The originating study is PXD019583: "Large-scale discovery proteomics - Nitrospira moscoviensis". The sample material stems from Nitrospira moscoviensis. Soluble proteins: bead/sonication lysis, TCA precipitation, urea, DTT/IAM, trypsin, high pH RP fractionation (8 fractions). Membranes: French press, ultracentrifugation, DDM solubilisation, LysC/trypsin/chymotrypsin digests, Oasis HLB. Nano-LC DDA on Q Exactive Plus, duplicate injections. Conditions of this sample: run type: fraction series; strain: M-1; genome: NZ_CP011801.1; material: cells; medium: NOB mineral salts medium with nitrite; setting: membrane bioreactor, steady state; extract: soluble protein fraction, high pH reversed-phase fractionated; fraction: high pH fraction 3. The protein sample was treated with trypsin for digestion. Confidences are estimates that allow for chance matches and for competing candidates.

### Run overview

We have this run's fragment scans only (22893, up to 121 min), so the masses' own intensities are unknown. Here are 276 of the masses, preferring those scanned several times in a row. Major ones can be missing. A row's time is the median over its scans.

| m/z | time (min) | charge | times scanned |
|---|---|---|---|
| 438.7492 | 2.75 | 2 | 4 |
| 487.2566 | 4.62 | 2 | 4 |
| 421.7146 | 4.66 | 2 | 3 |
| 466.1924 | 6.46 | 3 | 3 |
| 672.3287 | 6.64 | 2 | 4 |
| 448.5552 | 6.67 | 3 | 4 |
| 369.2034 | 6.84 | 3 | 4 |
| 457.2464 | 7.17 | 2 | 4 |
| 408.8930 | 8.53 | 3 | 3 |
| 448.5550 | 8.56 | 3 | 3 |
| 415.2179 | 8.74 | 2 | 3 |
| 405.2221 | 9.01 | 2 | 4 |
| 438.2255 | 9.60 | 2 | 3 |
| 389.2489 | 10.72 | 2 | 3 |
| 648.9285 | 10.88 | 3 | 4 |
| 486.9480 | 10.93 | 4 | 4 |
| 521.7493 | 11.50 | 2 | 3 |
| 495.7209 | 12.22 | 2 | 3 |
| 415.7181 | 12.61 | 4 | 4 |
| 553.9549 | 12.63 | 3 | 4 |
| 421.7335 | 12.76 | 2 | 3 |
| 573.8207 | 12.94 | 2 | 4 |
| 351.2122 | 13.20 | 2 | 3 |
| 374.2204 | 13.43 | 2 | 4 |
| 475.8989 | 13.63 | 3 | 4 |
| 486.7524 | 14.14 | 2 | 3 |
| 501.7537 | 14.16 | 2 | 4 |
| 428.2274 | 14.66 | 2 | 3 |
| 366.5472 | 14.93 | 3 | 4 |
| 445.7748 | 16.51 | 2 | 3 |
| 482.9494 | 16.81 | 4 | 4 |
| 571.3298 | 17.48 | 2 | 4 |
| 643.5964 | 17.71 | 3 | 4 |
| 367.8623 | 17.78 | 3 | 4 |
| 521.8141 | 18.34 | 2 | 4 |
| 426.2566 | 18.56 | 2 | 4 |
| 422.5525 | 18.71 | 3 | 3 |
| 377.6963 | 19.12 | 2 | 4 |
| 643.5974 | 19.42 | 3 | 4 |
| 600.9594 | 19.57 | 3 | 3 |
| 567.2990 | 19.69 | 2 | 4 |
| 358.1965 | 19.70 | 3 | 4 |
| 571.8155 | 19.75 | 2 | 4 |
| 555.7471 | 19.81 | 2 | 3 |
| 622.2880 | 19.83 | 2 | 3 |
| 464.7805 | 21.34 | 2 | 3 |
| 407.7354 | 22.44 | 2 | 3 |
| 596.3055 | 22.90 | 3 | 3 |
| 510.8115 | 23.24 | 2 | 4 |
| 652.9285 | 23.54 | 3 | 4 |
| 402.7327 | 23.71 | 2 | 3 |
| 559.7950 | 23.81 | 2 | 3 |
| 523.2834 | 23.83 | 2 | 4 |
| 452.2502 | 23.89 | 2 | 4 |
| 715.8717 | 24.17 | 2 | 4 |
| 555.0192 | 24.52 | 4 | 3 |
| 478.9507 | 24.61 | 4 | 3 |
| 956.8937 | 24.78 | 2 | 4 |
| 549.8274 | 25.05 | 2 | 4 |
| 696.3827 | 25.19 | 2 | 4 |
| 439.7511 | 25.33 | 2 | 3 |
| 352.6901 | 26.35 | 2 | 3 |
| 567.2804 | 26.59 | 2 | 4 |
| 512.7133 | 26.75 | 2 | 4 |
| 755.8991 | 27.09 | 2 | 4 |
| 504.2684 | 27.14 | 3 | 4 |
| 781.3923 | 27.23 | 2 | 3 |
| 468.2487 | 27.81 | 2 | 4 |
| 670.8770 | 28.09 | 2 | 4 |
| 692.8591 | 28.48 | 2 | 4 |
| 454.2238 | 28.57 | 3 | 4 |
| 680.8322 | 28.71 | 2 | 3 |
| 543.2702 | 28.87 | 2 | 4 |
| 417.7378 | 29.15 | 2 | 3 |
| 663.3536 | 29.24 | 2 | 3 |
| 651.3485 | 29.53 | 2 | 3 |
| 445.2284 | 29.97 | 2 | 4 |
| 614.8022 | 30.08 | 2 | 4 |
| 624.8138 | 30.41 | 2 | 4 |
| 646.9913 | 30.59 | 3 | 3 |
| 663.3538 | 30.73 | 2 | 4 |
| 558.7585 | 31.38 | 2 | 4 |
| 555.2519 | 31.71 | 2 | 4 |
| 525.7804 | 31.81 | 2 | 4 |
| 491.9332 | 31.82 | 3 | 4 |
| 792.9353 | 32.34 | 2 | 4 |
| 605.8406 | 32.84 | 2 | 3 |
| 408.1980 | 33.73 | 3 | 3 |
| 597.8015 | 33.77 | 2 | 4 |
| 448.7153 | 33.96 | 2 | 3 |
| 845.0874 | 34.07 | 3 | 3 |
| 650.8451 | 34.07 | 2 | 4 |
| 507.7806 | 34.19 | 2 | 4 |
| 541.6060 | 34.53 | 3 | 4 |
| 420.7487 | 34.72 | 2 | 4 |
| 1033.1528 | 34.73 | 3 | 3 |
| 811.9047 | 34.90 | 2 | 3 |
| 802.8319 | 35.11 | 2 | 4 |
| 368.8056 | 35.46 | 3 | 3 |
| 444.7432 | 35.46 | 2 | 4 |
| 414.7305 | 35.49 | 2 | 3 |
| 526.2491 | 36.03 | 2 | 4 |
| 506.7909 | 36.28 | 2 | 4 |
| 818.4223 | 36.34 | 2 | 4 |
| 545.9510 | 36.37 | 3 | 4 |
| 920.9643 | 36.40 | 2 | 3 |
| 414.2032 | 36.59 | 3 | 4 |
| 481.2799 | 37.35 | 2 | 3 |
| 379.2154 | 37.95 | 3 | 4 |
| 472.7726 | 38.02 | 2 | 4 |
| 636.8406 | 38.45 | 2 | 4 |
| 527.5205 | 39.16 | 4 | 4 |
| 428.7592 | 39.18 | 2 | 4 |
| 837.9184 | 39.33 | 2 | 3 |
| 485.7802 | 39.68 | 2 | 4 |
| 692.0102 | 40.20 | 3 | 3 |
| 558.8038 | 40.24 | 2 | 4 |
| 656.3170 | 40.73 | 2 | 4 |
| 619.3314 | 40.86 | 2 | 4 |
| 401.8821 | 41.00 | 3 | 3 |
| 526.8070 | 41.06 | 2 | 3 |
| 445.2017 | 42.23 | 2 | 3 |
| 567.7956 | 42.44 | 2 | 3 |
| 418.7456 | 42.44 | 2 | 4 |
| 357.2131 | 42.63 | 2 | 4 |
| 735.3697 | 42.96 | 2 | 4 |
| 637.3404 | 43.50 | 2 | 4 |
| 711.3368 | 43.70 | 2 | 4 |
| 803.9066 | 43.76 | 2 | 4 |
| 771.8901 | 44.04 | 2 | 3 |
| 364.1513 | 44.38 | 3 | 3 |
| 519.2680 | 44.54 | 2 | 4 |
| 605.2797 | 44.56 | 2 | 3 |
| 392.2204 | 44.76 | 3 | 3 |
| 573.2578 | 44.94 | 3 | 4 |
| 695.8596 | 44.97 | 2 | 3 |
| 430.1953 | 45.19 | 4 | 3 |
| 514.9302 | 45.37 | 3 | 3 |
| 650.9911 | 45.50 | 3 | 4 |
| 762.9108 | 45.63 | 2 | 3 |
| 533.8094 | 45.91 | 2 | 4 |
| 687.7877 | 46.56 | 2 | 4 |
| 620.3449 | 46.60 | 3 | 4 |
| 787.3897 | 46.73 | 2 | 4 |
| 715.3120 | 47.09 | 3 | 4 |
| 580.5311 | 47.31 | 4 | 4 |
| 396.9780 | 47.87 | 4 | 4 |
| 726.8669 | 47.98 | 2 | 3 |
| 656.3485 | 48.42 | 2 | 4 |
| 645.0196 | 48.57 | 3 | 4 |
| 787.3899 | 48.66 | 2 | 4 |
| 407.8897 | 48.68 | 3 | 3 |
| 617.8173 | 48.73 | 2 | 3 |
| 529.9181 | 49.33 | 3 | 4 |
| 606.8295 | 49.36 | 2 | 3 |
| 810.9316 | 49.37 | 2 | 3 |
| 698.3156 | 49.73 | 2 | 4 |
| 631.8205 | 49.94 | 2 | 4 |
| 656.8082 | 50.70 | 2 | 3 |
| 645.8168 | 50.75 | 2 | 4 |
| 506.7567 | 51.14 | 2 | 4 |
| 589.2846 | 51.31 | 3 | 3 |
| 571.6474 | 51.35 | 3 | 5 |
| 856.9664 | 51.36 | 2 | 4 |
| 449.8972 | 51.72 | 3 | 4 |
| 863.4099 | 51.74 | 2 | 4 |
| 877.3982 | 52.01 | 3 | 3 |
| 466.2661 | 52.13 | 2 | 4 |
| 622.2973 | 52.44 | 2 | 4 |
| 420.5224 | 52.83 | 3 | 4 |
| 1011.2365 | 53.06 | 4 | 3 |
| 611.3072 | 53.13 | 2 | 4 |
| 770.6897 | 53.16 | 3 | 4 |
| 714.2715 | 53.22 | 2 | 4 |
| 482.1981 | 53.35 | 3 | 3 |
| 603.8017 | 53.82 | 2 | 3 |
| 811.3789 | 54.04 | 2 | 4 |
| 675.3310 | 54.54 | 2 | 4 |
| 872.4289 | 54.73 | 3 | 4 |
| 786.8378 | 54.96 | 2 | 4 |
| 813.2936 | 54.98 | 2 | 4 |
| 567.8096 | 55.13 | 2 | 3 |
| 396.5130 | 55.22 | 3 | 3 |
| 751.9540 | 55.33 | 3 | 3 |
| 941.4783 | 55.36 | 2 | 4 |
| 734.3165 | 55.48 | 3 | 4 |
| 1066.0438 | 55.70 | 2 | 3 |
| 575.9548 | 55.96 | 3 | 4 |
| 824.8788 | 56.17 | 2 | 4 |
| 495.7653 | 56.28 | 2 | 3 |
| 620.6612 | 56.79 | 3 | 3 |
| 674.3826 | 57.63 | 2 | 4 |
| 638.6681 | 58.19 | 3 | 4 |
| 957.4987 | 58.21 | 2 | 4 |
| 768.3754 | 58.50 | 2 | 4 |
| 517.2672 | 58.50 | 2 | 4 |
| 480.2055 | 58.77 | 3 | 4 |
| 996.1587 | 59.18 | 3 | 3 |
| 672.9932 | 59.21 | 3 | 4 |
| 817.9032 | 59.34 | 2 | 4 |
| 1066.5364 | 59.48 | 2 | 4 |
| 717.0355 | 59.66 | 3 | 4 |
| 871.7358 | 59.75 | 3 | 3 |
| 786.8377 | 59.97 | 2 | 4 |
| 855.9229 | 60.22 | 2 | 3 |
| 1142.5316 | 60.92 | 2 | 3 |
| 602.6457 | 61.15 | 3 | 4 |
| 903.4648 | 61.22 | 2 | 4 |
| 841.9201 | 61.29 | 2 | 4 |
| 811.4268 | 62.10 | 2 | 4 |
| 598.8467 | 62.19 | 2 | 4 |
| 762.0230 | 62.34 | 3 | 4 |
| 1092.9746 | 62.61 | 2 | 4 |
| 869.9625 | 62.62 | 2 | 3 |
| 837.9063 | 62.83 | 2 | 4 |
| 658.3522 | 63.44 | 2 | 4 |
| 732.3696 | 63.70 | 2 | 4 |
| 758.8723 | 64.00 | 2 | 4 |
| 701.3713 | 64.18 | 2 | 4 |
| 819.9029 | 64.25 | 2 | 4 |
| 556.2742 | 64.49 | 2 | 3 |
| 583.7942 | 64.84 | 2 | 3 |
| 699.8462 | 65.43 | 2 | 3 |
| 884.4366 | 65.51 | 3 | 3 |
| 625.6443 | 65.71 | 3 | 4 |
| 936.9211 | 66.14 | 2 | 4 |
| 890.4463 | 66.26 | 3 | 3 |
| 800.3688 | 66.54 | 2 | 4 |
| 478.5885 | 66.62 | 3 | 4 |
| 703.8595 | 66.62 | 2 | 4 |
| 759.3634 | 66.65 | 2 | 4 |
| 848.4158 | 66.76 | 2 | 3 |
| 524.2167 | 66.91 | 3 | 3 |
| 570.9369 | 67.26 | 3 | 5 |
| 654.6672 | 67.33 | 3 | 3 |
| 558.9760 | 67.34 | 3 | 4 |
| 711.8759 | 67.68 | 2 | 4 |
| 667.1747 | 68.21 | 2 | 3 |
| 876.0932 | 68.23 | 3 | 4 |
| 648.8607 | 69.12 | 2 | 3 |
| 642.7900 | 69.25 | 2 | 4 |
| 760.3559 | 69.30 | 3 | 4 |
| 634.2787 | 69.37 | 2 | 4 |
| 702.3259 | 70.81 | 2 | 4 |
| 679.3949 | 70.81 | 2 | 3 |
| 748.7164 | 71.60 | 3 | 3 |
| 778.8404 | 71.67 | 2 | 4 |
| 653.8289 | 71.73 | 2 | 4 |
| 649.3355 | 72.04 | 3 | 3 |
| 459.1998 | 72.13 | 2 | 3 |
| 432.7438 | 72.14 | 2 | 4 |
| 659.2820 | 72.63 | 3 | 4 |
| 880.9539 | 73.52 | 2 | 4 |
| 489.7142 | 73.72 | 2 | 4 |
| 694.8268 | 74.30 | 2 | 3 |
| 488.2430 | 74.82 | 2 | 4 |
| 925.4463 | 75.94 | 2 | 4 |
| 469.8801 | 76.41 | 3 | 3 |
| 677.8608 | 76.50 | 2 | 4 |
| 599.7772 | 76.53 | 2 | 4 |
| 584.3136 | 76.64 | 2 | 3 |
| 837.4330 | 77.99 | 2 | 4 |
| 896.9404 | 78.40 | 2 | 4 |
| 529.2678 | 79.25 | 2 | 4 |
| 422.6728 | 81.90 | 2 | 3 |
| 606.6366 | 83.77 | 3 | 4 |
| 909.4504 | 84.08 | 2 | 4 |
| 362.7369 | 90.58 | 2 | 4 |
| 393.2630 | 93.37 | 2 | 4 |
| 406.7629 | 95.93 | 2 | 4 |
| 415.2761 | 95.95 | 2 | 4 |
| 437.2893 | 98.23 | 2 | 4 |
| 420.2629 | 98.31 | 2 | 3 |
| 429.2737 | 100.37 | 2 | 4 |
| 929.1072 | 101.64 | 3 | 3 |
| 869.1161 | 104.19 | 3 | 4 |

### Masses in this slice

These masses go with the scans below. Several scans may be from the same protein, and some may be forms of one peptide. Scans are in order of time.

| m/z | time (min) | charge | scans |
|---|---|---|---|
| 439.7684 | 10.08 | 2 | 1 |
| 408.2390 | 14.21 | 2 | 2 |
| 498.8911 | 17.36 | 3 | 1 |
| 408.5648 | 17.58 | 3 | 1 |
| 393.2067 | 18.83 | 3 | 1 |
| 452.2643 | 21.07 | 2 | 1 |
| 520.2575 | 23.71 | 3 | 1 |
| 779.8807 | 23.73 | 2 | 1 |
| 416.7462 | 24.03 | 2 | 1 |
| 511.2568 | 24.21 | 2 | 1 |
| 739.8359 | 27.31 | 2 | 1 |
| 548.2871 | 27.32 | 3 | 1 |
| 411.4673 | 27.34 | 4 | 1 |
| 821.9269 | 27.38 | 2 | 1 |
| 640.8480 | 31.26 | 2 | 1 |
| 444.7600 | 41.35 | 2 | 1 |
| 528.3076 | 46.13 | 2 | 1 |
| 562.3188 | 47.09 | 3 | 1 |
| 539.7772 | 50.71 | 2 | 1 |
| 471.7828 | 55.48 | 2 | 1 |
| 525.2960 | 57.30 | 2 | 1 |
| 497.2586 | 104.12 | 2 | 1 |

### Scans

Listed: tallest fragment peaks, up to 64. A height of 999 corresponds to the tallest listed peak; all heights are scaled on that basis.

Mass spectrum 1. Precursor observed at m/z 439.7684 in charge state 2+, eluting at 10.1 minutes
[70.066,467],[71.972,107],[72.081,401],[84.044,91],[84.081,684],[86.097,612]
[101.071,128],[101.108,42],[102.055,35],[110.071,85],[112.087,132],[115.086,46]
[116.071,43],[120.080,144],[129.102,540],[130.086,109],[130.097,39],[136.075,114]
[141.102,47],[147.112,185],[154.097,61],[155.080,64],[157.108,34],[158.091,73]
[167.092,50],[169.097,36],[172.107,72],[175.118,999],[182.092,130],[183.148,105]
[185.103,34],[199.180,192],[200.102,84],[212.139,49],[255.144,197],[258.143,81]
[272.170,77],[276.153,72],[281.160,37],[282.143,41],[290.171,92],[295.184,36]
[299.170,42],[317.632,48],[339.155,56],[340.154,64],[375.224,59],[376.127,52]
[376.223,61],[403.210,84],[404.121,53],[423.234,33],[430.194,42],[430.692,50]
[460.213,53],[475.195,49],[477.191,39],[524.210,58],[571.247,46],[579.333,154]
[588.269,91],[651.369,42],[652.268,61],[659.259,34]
Peak annotations:
- 72.081: immonium V
- 84.044: immonium E-H2O
- 84.081: immonium K-NH3
- 86.097: immonium L/I
- 101.108: a(1)
- 102.055: immonium E
- 129.102: y(1)-H2O
- 130.086: y(1)-NH3
- 136.075: immonium Y
- 147.112: y(1)
- 258.143: y(2)-H2O
- 276.153: y(2)
- 375.224: y(3)
- 376.223: int. VIY
- 651.369: y(5)
Candidate sequences:
1. KVIYVEK	0.95
Source protein: Leucine--tRNA ligase (leuS, A0A0K2GJ43)

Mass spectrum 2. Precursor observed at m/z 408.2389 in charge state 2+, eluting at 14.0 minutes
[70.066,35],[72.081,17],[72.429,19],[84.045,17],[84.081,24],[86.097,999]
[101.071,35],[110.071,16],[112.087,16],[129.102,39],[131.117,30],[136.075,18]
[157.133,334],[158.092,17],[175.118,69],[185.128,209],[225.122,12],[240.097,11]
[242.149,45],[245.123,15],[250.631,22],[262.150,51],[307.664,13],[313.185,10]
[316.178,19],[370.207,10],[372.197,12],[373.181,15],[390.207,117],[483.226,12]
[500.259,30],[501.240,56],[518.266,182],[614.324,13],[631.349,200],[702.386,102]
Peak annotations:
- 84.045: immonium Q-NH3
- 86.097: immonium L/I
- 101.071: immonium Q
- 112.087: immonium R-NH3
- 157.133: a(2)
- 158.092: y(1)-NH3
- 175.118: y(1)
- 185.128: b(2)
- 242.149: int. LQ
- 245.123: y(2)-NH3
- 250.631: y(4)-H2O^2+
- 262.150: y(2)
- 307.664: y(5)-NH3^2+
- 313.185: int. ALQ
- 316.178: y(5)^2+
- 370.207: int. LQQ
- 372.197: y(3)-H2O
- 373.181: y(3)-NH3
- 390.207: y(3)
- 500.259: y(4)-H2O
- 501.240: y(4)-NH3
- 518.266: y(4)
- 614.324: y(5)-NH3
- 631.349: y(5)
- 702.386: y(6)
Candidate sequences:
1. LALQQSR	0.99
Source protein: Porphobilinogen deaminase (hemC, A0A0K2GB73)

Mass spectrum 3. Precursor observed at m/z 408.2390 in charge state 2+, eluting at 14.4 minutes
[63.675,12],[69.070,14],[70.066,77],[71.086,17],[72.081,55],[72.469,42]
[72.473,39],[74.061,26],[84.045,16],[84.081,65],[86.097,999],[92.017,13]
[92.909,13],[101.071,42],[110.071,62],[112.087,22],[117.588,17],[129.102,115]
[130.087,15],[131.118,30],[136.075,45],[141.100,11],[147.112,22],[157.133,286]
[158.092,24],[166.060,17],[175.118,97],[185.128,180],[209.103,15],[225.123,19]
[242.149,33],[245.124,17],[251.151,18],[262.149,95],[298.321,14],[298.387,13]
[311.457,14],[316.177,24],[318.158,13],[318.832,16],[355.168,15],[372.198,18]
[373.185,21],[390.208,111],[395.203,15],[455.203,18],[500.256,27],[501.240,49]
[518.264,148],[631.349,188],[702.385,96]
Same precursor as scan 2 and at about the same time. The peaks in common include that scan's b(2), y(1), y(2), y(3), y(4), y(5), y(5)^2+ and y(6).
Peak annotations:
- 84.045: immonium Q-NH3
- 86.097: immonium L/I
- 101.071: immonium Q
- 112.087: immonium R-NH3
- 157.133: a(2)
- 158.092: y(1)-NH3
- 175.118: y(1)
- 185.128: b(2)
- 242.149: int. LQ
- 245.124: y(2)-NH3
- 262.149: y(2)
- 316.177: y(5)^2+
- 372.198: y(3)-H2O
- 373.185: y(3)-NH3
- 390.208: y(3)
- 500.256: y(4)-H2O
- 501.240: y(4)-NH3
- 518.264: y(4)
- 631.349: y(5)
- 702.385: y(6)
Candidate sequences:
1. LALQQSR	0.99
Source protein: Porphobilinogen deaminase (hemC, A0A0K2GB73)

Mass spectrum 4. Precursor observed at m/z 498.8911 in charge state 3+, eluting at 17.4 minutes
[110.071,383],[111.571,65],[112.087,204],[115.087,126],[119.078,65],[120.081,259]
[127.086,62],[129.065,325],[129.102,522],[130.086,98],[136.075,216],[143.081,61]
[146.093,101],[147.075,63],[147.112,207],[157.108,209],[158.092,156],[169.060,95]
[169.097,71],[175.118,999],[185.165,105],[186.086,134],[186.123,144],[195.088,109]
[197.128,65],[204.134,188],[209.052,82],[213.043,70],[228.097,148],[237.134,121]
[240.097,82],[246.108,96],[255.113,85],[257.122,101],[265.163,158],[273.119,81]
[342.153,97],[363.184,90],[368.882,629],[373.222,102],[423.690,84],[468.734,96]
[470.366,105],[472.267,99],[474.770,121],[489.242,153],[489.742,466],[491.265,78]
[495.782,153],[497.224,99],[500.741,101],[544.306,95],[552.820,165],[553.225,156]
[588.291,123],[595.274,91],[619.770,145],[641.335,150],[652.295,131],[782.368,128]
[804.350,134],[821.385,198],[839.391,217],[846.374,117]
Peak annotations:
- 110.071: immonium H
- 120.081: immonium F
- 129.065: b(2)
- 129.102: y(1)-H2O
- 130.086: y(1)-NH3
- 147.112: y(1)
- 186.123: y(2)-H2O
- 204.134: y(2)
- 228.097: int. SSA-H2O
- 240.097: b(3)-NH3
- 246.108: int. SSA
- 257.122: b(3)
- 273.119: int. GQS
- 342.153: int. FGH
- 423.690: y(8)^2+
- 497.224: y(9)^2+
- 553.225: y(5)
- 619.770: y(12)^2+
- 652.295: y(6)
- 846.374: y(8)
Candidate sequences:
1. AGQSSAFGHVDSM(ox)GK	0.99
Source protein: PKD/Chitinase domain-containing protein (NITMOv2_3663, A0A0K2GGH1)

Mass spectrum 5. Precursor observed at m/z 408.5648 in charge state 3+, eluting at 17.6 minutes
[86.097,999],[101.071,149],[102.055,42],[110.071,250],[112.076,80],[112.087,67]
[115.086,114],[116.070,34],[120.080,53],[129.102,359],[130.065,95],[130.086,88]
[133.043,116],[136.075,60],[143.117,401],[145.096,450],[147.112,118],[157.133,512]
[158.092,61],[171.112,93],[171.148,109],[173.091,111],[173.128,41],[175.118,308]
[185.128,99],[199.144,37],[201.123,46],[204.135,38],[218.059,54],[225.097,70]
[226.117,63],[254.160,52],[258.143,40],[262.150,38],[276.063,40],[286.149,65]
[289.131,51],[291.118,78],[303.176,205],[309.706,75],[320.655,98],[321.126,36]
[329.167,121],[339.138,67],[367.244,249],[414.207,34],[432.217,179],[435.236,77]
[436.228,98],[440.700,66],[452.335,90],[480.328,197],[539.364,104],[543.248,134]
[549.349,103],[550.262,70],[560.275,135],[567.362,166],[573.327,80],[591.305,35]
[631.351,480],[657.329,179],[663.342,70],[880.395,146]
Peak annotations:
- 86.097: immonium L/I
- 101.071: immonium Q
- 102.055: immonium E
- 112.087: immonium R-NH3
- 158.092: y(1)-NH3
- 175.118: y(1)
- 254.160: b(2)
- 286.149: y(2)-NH3
- 303.176: y(2)
- 320.655: y(5)-NH3^2+
- 329.167: y(5)^2+
- 367.244: b(3)
- 414.207: y(3)-H2O
- 432.217: y(3)
- 452.335: a(4)
- 480.328: b(4)
- 539.364: a(5)
- 543.248: y(4)-NH3
- 549.349: b(5)-H2O
- 560.275: y(4)
- 567.362: b(5)
- 657.329: y(5)
Candidate sequences:
1. RPLLSPQEQR	0.99
Source protein: Transcriptional regulatory protein DevR (DosR) (devR, A0A0K2G7M3)
Likely also present: TAGIGC(cam)IDC(cam)KK, 3+, precursor 408.20. Ions: y(1) 147.112, b(2) 173.091, y(3) 435.236, y(4) 550.262, y(5) 663.342, y(7) 880.395

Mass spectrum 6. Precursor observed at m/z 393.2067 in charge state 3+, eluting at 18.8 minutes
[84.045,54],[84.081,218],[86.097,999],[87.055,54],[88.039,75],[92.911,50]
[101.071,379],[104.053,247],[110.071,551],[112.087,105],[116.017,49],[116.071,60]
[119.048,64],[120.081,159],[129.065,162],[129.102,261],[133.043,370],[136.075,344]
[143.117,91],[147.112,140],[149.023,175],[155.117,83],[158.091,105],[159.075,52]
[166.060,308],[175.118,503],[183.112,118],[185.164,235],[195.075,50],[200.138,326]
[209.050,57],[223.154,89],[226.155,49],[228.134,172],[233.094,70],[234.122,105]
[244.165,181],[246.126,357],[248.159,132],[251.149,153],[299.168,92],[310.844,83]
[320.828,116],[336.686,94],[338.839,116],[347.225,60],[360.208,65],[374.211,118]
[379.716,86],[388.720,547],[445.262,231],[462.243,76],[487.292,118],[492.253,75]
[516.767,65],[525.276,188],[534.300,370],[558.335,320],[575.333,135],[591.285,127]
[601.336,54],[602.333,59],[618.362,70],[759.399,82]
Peak annotations:
- 86.097: immonium L/I
- 101.071: a(2)
- 112.087: immonium R-NH3
- 129.065: b(2)
- 133.043: immonium C(cam)
- 158.091: y(1)-NH3
- 175.118: y(1)
- 360.208: y(6)^2+
- 379.716: y(7)-H2O^2+
- 388.720: y(7)^2+
- 445.262: y(8)^2+
- 516.767: y(9)-NH3^2+
- 525.276: y(9)^2+
- 601.336: y(5)-NH3
- 618.362: y(5)
- 759.399: y(7)-NH3
Candidate sequences:
1. GAC(cam)IGTSSLRR	0.99
Source protein: Porphobilinogen deaminase (hemC, A0A0K2GB73)

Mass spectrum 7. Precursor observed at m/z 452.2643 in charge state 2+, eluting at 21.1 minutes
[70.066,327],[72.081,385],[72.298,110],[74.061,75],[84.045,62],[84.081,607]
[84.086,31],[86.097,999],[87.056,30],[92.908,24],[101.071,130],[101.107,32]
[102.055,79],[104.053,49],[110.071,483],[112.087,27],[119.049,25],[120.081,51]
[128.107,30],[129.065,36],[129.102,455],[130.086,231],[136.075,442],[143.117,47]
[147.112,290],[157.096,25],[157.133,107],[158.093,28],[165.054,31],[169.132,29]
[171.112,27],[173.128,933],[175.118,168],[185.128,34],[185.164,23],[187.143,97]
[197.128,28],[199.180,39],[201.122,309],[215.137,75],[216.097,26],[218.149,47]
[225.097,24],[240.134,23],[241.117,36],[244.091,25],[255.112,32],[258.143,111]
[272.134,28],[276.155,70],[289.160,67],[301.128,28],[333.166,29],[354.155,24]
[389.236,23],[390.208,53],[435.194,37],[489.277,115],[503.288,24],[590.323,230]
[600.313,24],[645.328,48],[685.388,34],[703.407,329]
Peak annotations:
- 72.081: immonium V
- 74.061: a(1)
- 86.097: immonium L/I
- 87.056: immonium N
- 112.087: immonium R-NH3
- 158.093: y(1)-NH3
- 173.128: a(2)
- 175.118: y(1)
- 187.143: int. LT-CO
- 197.128: int. LT-H2O
- 201.122: b(2)
- 215.137: int. LT
- 216.097: int. TN
- 272.134: y(2)-NH3
- 289.160: y(2)
- 390.208: y(3)
- 489.277: y(4)
- 590.323: y(5)
- 703.407: y(6)
Candidate sequences:
1. TVLTVTNR	0.99
Source protein: PKD/Chitinase domain-containing protein (NITMOv2_3663, A0A0K2GGH1)

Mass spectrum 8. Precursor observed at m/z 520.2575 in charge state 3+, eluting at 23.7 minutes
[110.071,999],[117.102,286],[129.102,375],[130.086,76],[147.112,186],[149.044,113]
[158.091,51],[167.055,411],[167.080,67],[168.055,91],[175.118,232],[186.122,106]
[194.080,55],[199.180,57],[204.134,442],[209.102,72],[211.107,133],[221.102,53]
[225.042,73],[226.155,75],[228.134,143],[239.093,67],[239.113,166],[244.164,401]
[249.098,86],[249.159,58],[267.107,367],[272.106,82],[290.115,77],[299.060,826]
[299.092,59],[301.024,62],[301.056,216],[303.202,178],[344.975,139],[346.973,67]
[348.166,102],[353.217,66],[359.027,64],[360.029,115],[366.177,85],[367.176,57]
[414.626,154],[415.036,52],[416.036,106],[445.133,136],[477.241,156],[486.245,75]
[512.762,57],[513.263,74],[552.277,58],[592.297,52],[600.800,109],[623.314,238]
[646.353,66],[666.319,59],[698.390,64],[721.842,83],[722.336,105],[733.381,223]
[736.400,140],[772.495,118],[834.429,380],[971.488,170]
Peak annotations:
- 110.071: immonium H
- 158.091: y(1)-NH3
- 175.118: y(1)
- 211.107: b(2)-NH3
- 228.134: b(2)
- 272.106: int. MSA-H2O
- 290.115: int. MSA
- 477.241: y(8)-H2O^2+
- 486.245: y(8)^2+
- 512.762: y(9)-H2O^2+
- 600.800: y(11)^2+
- 646.353: y(5)
- 666.319: y(12)^2+
- 721.842: y(13)-NH3^2+
- 733.381: y(6)
- 834.429: y(7)
- 971.488: y(8)
Candidate sequences:
1. VQMSAAHTSTQLER	0.99
Source protein: 2-amino-3-ketobutyrate coenzyme A ligase (kbl, A0A0K2GJ14)
Likely also present: HEVSVALVGK, 2+, precursor 519.80. Ions: y(1) 147.112, y(2) 204.134, b(2) 267.107, y(3) 303.202, b(3) 366.177, b(5) 552.277, b(6) 623.314, b(7) 736.400, y(8) 772.495

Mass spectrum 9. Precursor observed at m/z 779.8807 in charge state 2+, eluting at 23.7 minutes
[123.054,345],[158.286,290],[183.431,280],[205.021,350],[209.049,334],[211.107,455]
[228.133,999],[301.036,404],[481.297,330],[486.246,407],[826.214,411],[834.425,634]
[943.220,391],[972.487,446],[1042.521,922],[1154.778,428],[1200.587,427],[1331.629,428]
The same neutral mass as scan 8, in a different charge state and at about the same time. Shared peaks include scan 8's b(2), y(7) and y(8)^2+.
Peak annotations:
- 211.107: b(2)-NH3
- 228.133: b(2)
- 486.246: y(8)^2+
- 834.425: y(7)
- 1042.521: y(9)
- 1200.587: y(11)
- 1331.629: y(12)
Candidate sequences:
1. VQMSAAHTSTQLER	0.90
Source protein: 2-amino-3-ketobutyrate coenzyme A ligase (kbl, A0A0K2GJ14)

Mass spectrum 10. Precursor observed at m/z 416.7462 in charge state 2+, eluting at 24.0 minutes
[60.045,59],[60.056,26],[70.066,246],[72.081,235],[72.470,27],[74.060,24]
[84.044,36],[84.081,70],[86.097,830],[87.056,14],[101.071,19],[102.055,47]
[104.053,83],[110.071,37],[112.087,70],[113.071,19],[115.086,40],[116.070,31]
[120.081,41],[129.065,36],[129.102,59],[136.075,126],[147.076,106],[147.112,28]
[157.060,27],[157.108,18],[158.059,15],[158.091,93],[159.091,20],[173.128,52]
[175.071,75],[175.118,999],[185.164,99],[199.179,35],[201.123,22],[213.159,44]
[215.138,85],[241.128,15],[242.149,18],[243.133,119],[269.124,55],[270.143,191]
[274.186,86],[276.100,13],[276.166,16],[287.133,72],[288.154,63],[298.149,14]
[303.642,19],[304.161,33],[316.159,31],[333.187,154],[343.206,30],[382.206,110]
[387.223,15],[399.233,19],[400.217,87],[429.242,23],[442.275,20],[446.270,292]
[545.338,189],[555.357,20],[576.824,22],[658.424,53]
Peak annotations:
- 60.045: a(1)
- 72.081: immonium V
- 74.060: immonium T
- 86.097: immonium L/I
- 112.087: immonium R-NH3
- 147.076: a(2)
- 157.060: b(2)-H2O
- 157.108: y(1)-H2O
- 158.091: y(1)-NH3
- 173.128: int. SL-CO
- 175.071: b(2)
- 175.118: y(1)
- 185.164: int. LV-CO
- 201.123: int. SL
- 213.159: int. LV
- 270.143: b(3)-H2O
- 276.166: y(2)
- 288.154: b(3)
- 316.159: y(3)-NH3
- 333.187: y(3)
- 387.223: b(4)
- 429.242: y(4)-NH3
- 446.270: y(4)
- 545.338: y(5)
- 658.424: y(6)
Candidate sequences:
1. SSLVLGTR	0.99
Source protein: Porphobilinogen deaminase (hemC, A0A0K2GB73)

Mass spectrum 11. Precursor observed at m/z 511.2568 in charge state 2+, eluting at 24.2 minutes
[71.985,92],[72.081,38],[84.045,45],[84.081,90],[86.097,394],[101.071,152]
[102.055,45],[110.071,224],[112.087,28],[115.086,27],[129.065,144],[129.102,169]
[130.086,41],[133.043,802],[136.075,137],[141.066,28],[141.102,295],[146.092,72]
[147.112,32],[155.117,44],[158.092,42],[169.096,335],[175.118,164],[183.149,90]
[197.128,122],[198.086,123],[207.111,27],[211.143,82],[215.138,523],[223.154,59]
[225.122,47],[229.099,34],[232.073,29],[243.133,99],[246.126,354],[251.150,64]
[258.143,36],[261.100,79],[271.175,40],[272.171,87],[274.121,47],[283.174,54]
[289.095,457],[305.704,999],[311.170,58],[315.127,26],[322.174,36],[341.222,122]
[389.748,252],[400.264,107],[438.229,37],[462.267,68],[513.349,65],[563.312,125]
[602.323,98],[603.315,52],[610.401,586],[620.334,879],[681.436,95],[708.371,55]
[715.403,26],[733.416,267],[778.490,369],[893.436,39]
Relative to scan 6, the neutral mass is about 156.10 Da lighter. The peaks in common include that scan's b(2) and y(1). Shifted by that mass: scan 6's y(5) to 462.267 (y(4) here).
Peak annotations:
- 86.097: immonium L/I
- 101.071: a(2)
- 112.087: immonium R-NH3
- 129.065: b(2)
- 133.043: immonium C(cam)
- 158.092: y(1)-NH3
- 175.118: y(1)
- 261.100: a(3)
- 271.175: y(2)-NH3
- 289.095: b(3)
- 462.267: y(4)
- 563.312: y(5)
- 602.323: y(6)-H2O
- 620.334: y(6)
- 715.403: y(7)-H2O
- 733.416: y(7)
Candidate sequences:
1. GAC(cam)IGTSSLR	0.99
Source protein: Porphobilinogen deaminase (hemC, A0A0K2GB73)
Likely also present: ELPAPIKPR, 2+, precursor 510.81. Ions: b(2) 243.133, y(2) 272.171, y(3) 400.264, y(4) 513.349, y(5) 610.401, y(6) 681.436, y(7) 778.490

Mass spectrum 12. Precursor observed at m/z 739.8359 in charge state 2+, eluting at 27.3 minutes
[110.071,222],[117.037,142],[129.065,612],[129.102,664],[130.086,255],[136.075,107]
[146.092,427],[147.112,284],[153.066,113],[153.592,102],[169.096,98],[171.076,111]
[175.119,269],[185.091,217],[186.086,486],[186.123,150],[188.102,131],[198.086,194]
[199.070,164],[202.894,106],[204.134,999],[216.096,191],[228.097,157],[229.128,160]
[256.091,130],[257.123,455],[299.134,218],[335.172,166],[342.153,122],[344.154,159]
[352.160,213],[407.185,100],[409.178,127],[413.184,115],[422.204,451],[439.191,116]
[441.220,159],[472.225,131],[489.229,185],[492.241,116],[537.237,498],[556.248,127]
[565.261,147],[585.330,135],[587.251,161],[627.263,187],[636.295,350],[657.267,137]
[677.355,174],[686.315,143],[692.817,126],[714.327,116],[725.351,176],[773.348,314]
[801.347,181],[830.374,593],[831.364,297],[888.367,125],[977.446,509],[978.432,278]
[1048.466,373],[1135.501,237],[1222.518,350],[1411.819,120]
Compared with scan 4, the neutral mass is about 15.99 Da lighter. The peaks in common include scan 4's b(2), b(3), y(1) and y(2). Shifted by that mass, divided by the ion's charge: that scan's y(5) to 537.237, y(6) to 636.295, y(8) to 830.374, y(9)^2+ to 489.229.
Peak annotations:
- 110.071: immonium H
- 129.065: b(2)
- 129.102: y(1)-H2O
- 130.086: y(1)-NH3
- 147.112: y(1)
- 186.086: int. GQ
- 186.123: y(2)-H2O
- 188.102: int. QS-CO
- 198.086: int. QS-H2O
- 204.134: y(2)
- 216.096: int. QS
- 229.128: a(3)
- 257.123: b(3)
- 335.172: y(3)
- 342.153: int. FGH
- 344.154: b(4)
- 352.160: int. HVD
- 407.185: y(8)-NH3^2+
- 409.178: int. GHVD
- 413.184: b(5)-H2O
- 422.204: y(4)
- 439.191: int. HVDS
- 441.220: int. FGHV
- 489.229: y(9)^2+
- 537.237: y(5)
- 636.295: y(6)
- 773.348: y(7)
- 830.374: y(8)
- 977.446: y(9)
- 1048.466: y(10)
- 1135.501: y(11)
Candidate sequences:
1. AGQSSAFGHVDSMGK	0.99
Source protein: PKD/Chitinase domain-containing protein (NITMOv2_3663, A0A0K2GGH1)

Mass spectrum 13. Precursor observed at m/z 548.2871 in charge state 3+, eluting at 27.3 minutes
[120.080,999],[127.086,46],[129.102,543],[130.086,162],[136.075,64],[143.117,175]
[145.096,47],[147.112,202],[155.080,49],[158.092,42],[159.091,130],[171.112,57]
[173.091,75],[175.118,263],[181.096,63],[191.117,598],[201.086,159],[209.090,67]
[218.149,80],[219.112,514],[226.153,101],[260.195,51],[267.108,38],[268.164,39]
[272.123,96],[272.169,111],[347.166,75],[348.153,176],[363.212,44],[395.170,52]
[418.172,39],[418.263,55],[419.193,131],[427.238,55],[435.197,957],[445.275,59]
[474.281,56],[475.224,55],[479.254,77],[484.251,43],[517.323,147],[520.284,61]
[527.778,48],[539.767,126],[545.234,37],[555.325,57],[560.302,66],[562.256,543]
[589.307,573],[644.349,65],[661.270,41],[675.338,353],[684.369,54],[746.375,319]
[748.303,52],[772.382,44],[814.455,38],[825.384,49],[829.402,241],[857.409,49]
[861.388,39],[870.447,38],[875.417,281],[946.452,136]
Peak annotations:
- 120.080: immonium F
- 129.102: y(1)-H2O
- 130.086: y(1)-NH3
- 143.117: a(2)
- 147.112: y(1)
- 171.112: b(2)
- 260.195: y(2)
- 427.238: b(8)-H2O^2+
- 445.275: y(4)
- 474.281: b(4)
- 479.254: y(9)^2+
- 527.778: y(10)^2+
- 560.302: y(5)
- 589.307: b(5)
- 772.382: y(7)
- 814.455: b(7)
- 829.402: y(8)
Candidate sequences:
1. AVFRDPKGPDDGQLK	0.99
Source protein: Sulfatase-modifying factor enzyme-like domain-containing protein (NITMOv2_3647, A0A0K2GGS3)
Likely also present: FAEAISQGDR, 2+, precursor 547.26. Ions: y(1) 175.118, b(2) 219.112, y(3) 347.166, b(3) 348.153, b(4) 419.193, y(4) 475.224, y(5) 562.256, y(6) 675.338, y(7) 746.375, y(8) 875.417, y(9) 946.452

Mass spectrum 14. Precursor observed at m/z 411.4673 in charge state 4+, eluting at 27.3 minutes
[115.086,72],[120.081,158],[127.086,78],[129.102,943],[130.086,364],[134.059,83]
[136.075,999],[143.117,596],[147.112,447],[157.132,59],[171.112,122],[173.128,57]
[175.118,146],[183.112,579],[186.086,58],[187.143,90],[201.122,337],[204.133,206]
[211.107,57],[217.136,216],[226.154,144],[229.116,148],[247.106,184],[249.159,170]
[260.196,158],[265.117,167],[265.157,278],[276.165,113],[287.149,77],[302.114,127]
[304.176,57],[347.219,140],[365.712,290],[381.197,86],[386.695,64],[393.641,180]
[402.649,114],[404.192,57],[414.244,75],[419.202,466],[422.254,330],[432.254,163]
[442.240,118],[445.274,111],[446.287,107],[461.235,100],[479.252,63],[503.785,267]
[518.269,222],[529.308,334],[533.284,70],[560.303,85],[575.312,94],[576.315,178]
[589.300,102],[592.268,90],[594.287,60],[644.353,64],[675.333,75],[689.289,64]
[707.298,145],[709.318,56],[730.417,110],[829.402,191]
The same neutral mass as scan 13, at another charge and at about the same time. The peaks in common include that scan's b(2), b(5), y(1), y(2), y(4), y(5), y(8) and y(9)^2+.
Peak annotations:
- 120.081: immonium F
- 129.102: y(1)-H2O
- 130.086: y(1)-NH3
- 143.117: a(2)
- 147.112: y(1)
- 171.112: b(2)
- 260.196: y(2)
- 386.695: y(7)^2+
- 419.202: b(12)^3+
- 445.274: y(4)
- 479.252: y(9)^2+
- 518.269: int. VFRD
- 560.303: y(5)
- 589.300: b(5)
- 675.333: y(6)
- 829.402: y(8)
Candidate sequences:
1. AVFRDPKGPDDGQLK	0.99
Source protein: Sulfatase-modifying factor enzyme-like domain-containing protein (NITMOv2_3647, A0A0K2GGS3)

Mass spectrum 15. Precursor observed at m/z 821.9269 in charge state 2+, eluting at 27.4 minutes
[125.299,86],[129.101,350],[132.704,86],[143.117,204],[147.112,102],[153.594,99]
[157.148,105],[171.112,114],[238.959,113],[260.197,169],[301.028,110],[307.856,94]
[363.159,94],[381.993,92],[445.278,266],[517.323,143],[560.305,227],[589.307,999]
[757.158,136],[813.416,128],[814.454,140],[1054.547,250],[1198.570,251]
Same neutral mass as scan 13, at another charge and at about the same time. Shared peaks include that scan's b(2), b(5), b(7), y(1), y(2), y(4) and y(5).
Peak annotations:
- 129.101: y(1)-H2O
- 143.117: a(2)
- 147.112: y(1)
- 171.112: b(2)
- 260.197: y(2)
- 445.278: y(4)
- 560.305: y(5)
- 589.307: b(5)
- 813.416: prec-NH3^2+
- 814.454: b(7)
- 1054.547: y(10)
- 1198.570: b(11)
Candidate sequences:
1. AVFRDPKGPDDGQLK	0.99
Source protein: Sulfatase-modifying factor enzyme-like domain-containing protein (NITMOv2_3647, A0A0K2GGS3)

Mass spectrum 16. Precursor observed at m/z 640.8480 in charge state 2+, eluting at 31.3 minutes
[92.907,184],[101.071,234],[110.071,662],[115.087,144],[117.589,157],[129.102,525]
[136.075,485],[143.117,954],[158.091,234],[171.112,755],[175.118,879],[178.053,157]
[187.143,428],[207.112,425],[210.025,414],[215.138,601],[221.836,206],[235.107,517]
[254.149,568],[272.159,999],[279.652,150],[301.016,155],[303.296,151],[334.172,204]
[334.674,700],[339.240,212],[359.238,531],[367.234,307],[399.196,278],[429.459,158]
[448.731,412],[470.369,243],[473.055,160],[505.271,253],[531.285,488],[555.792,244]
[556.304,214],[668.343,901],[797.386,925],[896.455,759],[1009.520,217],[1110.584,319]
Peak annotations:
- 110.071: immonium H
- 143.117: a(2)
- 158.091: y(1)-NH3
- 171.112: b(2)
- 175.118: y(1)
- 187.143: int. TL-CO
- 215.138: int. TL
- 254.149: b(3)-H2O
- 272.159: b(3)
- 334.674: y(6)^2+
- 359.238: y(3)
- 367.234: b(4)-H2O
- 399.196: y(7)^2+
- 448.731: y(8)^2+
- 505.271: y(9)^2+
- 531.285: y(5)
- 555.792: y(10)^2+
- 668.343: y(6)
- 797.386: y(7)
- 896.455: y(8)
- 1110.584: y(10)
Candidate sequences:
1. AVTLVEHGDALR	0.99
Source protein: 2-amino-3-ketobutyrate coenzyme A ligase (kbl, A0A0K2GJ14)

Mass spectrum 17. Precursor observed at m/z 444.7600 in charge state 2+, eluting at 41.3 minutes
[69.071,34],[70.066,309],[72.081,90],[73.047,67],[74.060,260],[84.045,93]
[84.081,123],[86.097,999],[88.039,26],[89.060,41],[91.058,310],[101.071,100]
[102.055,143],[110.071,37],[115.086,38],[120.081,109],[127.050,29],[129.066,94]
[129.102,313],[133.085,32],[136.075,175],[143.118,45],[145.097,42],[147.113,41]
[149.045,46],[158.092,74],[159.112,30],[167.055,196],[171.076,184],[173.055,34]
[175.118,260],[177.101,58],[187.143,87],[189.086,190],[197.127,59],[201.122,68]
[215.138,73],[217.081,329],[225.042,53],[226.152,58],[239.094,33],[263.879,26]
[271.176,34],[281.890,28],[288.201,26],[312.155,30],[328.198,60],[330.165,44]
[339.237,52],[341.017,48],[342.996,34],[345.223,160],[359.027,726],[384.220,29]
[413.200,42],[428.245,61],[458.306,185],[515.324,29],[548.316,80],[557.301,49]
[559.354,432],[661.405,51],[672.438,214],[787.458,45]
Peak annotations:
- 74.060: a(1)
- 86.097: immonium L/I
- 88.039: immonium D
- 158.092: y(1)-NH3
- 175.118: y(1)
- 187.143: int. IT-CO
- 189.086: a(2)
- 197.127: int. IT-H2O
- 215.138: int. IT
- 217.081: b(2)
- 271.176: y(2)-NH3
- 288.201: y(2)
- 312.155: b(3)-H2O
- 328.198: y(3)-NH3
- 330.165: b(3)
- 345.223: y(3)
- 413.200: b(4)-H2O
- 458.306: y(4)
- 559.354: y(5)
- 672.438: y(6)
- 787.458: y(7)
Candidate sequences:
1. TDITIGIR	0.99
Source protein: Sulfatase-modifying factor enzyme-like domain-containing protein (NITMOv2_3647, A0A0K2GGS3)

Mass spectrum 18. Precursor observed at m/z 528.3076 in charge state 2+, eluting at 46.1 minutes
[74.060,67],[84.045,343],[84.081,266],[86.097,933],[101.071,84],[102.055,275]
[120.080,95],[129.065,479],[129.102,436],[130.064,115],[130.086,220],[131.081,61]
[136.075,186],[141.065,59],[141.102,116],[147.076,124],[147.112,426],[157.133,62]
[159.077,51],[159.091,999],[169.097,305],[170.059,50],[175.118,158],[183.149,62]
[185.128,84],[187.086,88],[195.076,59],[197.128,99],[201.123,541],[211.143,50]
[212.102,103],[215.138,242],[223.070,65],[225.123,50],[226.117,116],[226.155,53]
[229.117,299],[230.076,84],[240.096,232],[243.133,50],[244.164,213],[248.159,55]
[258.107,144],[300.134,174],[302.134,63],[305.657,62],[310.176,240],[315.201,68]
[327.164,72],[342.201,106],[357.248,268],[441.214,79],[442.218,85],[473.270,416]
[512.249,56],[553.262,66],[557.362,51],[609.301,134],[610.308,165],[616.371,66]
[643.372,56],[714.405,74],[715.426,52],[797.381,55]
Peak annotations:
- 74.060: immonium T
- 84.045: immonium Q-NH3
- 84.081: immonium K-NH3
- 86.097: immonium L/I
- 101.071: immonium Q
- 129.102: y(1)-H2O
- 130.086: y(1)-NH3
- 147.112: y(1)
- 201.123: a(2)
- 229.117: b(2)
- 248.159: y(2)
- 327.164: int. PQT
- 342.201: b(3)
- 473.270: y(4)
- 643.372: y(6)
- 714.405: y(7)
Candidate sequences:
1. DILAAVPQTK	0.99
Source protein: Transcriptional regulatory protein DevR (DosR) (devR, A0A0K2G7M3)

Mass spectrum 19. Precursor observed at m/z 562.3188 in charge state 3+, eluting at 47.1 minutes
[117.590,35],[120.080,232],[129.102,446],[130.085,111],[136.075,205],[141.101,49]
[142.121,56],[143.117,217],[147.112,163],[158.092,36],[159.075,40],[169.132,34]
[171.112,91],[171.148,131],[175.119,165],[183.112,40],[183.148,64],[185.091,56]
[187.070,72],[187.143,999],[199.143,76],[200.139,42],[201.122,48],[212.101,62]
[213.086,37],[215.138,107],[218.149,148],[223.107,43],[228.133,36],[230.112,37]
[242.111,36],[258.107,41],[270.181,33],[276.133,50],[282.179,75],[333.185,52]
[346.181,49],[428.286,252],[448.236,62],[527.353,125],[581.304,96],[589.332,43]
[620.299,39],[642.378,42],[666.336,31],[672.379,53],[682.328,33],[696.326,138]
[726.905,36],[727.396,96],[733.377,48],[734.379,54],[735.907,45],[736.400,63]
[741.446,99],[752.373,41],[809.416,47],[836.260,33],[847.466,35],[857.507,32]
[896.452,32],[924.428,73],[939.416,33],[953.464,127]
Peak annotations:
- 129.102: y(1)-H2O
- 130.085: y(1)-NH3
- 147.112: y(1)
- 187.143: a(2)
- 200.139: y(2)-H2O
- 201.122: y(2)-NH3
- 215.138: b(2)
- 218.149: y(2)
- 282.179: int. PLA
- 428.286: y(4)
- 527.353: y(5)
- 642.378: y(6)
- 726.905: y(14)-H2O^2+
- 727.396: y(14)-NH3^2+
- 735.907: y(14)^2+
- 741.446: y(7)
Candidate sequences:
1. TIQTSGDKIVDVPLAK	0.90
Source protein: Porphobilinogen deaminase (hemC, A0A0K2GB73)
Likely also present: GAFILTADGTR, 2+, precursor 561.30. Ions: y(1) 175.119, b(3) 276.133, y(3) 333.185, y(6) 620.299, y(7) 733.377

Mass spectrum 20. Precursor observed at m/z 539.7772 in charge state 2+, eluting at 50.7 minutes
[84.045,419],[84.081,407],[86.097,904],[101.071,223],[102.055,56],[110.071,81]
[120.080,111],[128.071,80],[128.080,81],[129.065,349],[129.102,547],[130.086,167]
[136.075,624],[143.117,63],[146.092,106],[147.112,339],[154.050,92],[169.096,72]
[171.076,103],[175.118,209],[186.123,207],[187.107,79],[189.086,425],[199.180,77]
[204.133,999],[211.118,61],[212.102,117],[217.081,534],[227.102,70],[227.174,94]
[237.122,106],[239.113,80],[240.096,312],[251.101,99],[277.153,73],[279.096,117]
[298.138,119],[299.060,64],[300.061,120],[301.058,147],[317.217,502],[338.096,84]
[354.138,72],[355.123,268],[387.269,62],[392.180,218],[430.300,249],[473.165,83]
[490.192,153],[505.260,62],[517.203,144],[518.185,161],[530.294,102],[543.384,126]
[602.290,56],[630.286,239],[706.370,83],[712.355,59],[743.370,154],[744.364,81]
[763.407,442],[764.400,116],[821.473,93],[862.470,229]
Peak annotations:
- 84.045: immonium E-H2O
- 86.097: immonium L/I
- 102.055: immonium E
- 120.080: immonium F
- 175.118: y(1)
- 189.086: a(2)
- 217.081: b(2)
- 298.138: b(3)-H2O
- 387.269: y(3)
- 763.407: y(7)
- 862.470: y(8)
Candidate sequences:
1. SEVGGFDVIR	0.90
Source protein: Leucine--tRNA ligase (leuS, A0A0K2GJ43)
Likely also present: QQDYLLLGK, 2+, precursor 539.30. Ions: y(1) 147.112, y(2) 204.133, y(3) 317.217, y(4) 430.300, y(5) 543.384, y(7) 821.473

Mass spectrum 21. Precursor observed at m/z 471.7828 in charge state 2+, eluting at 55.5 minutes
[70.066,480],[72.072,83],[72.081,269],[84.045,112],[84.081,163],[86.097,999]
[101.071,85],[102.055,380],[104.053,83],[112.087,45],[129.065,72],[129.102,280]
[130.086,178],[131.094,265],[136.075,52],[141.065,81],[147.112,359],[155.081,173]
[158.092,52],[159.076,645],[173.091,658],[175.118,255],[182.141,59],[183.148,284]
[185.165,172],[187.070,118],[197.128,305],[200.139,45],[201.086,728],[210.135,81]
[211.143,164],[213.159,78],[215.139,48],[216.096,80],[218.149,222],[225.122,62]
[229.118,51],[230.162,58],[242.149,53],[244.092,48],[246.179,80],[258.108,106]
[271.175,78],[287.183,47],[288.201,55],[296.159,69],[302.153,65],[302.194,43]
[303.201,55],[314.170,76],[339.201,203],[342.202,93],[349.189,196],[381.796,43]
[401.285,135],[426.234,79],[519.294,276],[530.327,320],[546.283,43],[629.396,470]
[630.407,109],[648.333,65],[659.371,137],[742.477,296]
Peak annotations:
- 72.081: immonium V
- 84.045: immonium E-H2O
- 86.097: immonium L/I
- 102.055: immonium E
- 112.087: immonium R-NH3
- 158.092: y(1)-NH3
- 173.091: a(2)
- 175.118: y(1)
- 201.086: b(2)
- 271.175: y(2)-NH3
- 288.201: y(2)
- 296.159: b(3)-H2O
- 314.170: b(3)
- 342.202: int. EIV
- 401.285: y(3)
- 530.327: y(4)
- 629.396: y(5)
- 742.477: y(6)
Candidate sequences:
1. AEIVELLR	0.99
Source protein: 2-amino-3-ketobutyrate coenzyme A ligase (kbl, A0A0K2GJ14)

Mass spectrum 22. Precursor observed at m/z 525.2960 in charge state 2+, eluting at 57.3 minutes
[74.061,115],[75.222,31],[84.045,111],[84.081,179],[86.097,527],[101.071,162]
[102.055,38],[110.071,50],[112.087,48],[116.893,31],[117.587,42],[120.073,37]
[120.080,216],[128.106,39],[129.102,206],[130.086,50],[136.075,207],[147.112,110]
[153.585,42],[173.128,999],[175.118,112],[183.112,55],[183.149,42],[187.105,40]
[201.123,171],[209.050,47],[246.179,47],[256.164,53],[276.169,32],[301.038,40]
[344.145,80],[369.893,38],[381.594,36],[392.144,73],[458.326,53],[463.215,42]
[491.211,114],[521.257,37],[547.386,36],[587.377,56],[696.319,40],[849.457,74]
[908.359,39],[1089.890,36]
Peak annotations:
- 74.061: a(1)
- 84.045: immonium E-H2O
- 84.081: immonium K-NH3
- 86.097: immonium L/I
- 102.055: immonium E
- 120.080: immonium F
- 129.102: y(1)-H2O
- 130.086: y(1)-NH3
- 147.112: y(1)
- 173.128: a(2)
- 183.112: b(2)-H2O
- 201.123: b(2)
- 246.179: y(2)
- 344.145: int. DEV
- 392.144: int. FDE
- 458.326: y(4)
- 463.215: b(4)
- 491.211: int. VFDE
- 587.377: y(5)
- 849.457: y(7)
Candidate sequences:
1. TVFDEVIVK	0.99
Source protein: PKD/Chitinase domain-containing protein (NITMOv2_3663, A0A0K2GGH1)

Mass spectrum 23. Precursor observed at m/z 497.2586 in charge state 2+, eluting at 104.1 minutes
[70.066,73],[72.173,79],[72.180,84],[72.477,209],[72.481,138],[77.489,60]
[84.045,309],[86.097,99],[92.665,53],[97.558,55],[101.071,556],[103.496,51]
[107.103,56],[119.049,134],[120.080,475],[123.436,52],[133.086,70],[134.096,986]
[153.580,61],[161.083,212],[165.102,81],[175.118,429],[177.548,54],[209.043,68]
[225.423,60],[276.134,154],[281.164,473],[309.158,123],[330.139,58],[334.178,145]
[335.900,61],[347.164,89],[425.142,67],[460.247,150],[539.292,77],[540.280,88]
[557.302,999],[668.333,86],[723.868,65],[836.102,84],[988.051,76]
Peak annotations: no ion series assigned
Candidate sequences: unknown

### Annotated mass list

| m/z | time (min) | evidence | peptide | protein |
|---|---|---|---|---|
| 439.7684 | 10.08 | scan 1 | KVIYVEK | leuS |
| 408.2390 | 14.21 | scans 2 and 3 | LALQQSR | hemC |
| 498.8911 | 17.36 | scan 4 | AGQSSAFGHVDSM(ox)GK | PKD/Chitinase domain-containing protein (A0A0K2GGH1) |
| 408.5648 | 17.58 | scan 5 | RPLLSPQEQR | devR |
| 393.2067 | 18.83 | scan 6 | GAC(cam)IGTSSLRR | hemC |
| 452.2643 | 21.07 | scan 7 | TVLTVTNR | PKD/Chitinase domain-containing protein (A0A0K2GGH1) |
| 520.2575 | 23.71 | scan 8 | VQMSAAHTSTQLER | kbl |
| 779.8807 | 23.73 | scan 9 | VQMSAAHTSTQLER | kbl |
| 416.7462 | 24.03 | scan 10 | SSLVLGTR | hemC |
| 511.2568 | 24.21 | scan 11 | GAC(cam)IGTSSLR | hemC |
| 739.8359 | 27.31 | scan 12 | AGQSSAFGHVDSMGK | PKD/Chitinase domain-containing protein (A0A0K2GGH1) |
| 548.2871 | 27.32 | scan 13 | AVFRDPKGPDDGQLK | Sulfatase-modifying factor enzyme-like domain-containing protein (A0A0K2GGS3) |
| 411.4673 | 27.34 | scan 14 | AVFRDPKGPDDGQLK | Sulfatase-modifying factor enzyme-like domain-containing protein (A0A0K2GGS3) |
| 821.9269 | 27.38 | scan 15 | AVFRDPKGPDDGQLK | Sulfatase-modifying factor enzyme-like domain-containing protein (A0A0K2GGS3) |
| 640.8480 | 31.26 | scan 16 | AVTLVEHGDALR | kbl |
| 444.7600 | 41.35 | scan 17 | TDITIGIR | Sulfatase-modifying factor enzyme-like domain-containing protein (A0A0K2GGS3) |
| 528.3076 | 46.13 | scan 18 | DILAAVPQTK | devR |
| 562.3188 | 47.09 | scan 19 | TIQTSGDKIVDVPLAK | hemC |
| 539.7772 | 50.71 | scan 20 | SEVGGFDVIR | leuS |
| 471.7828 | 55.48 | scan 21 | AEIVELLR | kbl |
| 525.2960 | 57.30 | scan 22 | TVFDEVIVK | PKD/Chitinase domain-containing protein (A0A0K2GGH1) |
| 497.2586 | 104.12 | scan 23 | unlabelled | - |

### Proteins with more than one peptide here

- Scans 1 and 20: 2 peptides of Leucine--tRNA ligase (leuS, A0A0K2GJ43). These scans cover residues 177-186 and 798-804 of its 811 residues.
- Scans 2, 3, 6, 10, 11 and 19: 5 peptides of Porphobilinogen deaminase (hemC, A0A0K2GB73). These scans cover residues 9-16, 20-26, 45-60 and 127-137 of its 315 residues.
- Scans 4, 7, 12 and 22: 3 peptides of PKD/Chitinase domain-containing protein (NITMOv2_3663, A0A0K2GGH1). These scans cover residues 157-165, 188-202 and 253-260 of its 371 residues.
- Scans 5 and 18: 2 peptides of Transcriptional regulatory protein DevR (DosR) (devR, A0A0K2G7M3). These scans cover residues 75-84 and 156-165 of its 227 residues.
- Scans 8, 9, 16 and 21: 3 peptides of 2-amino-3-ketobutyrate coenzyme A ligase (kbl, A0A0K2GJ14). These scans cover residues 256-263, 286-297 and 367-380 of its 396 residues.
- Scans 13, 14, 15 and 17: 2 peptides of Sulfatase-modifying factor enzyme-like domain-containing protein (NITMOv2_3647, A0A0K2GGS3). These scans cover residues 243-257 and 284-291 of its 304 residues.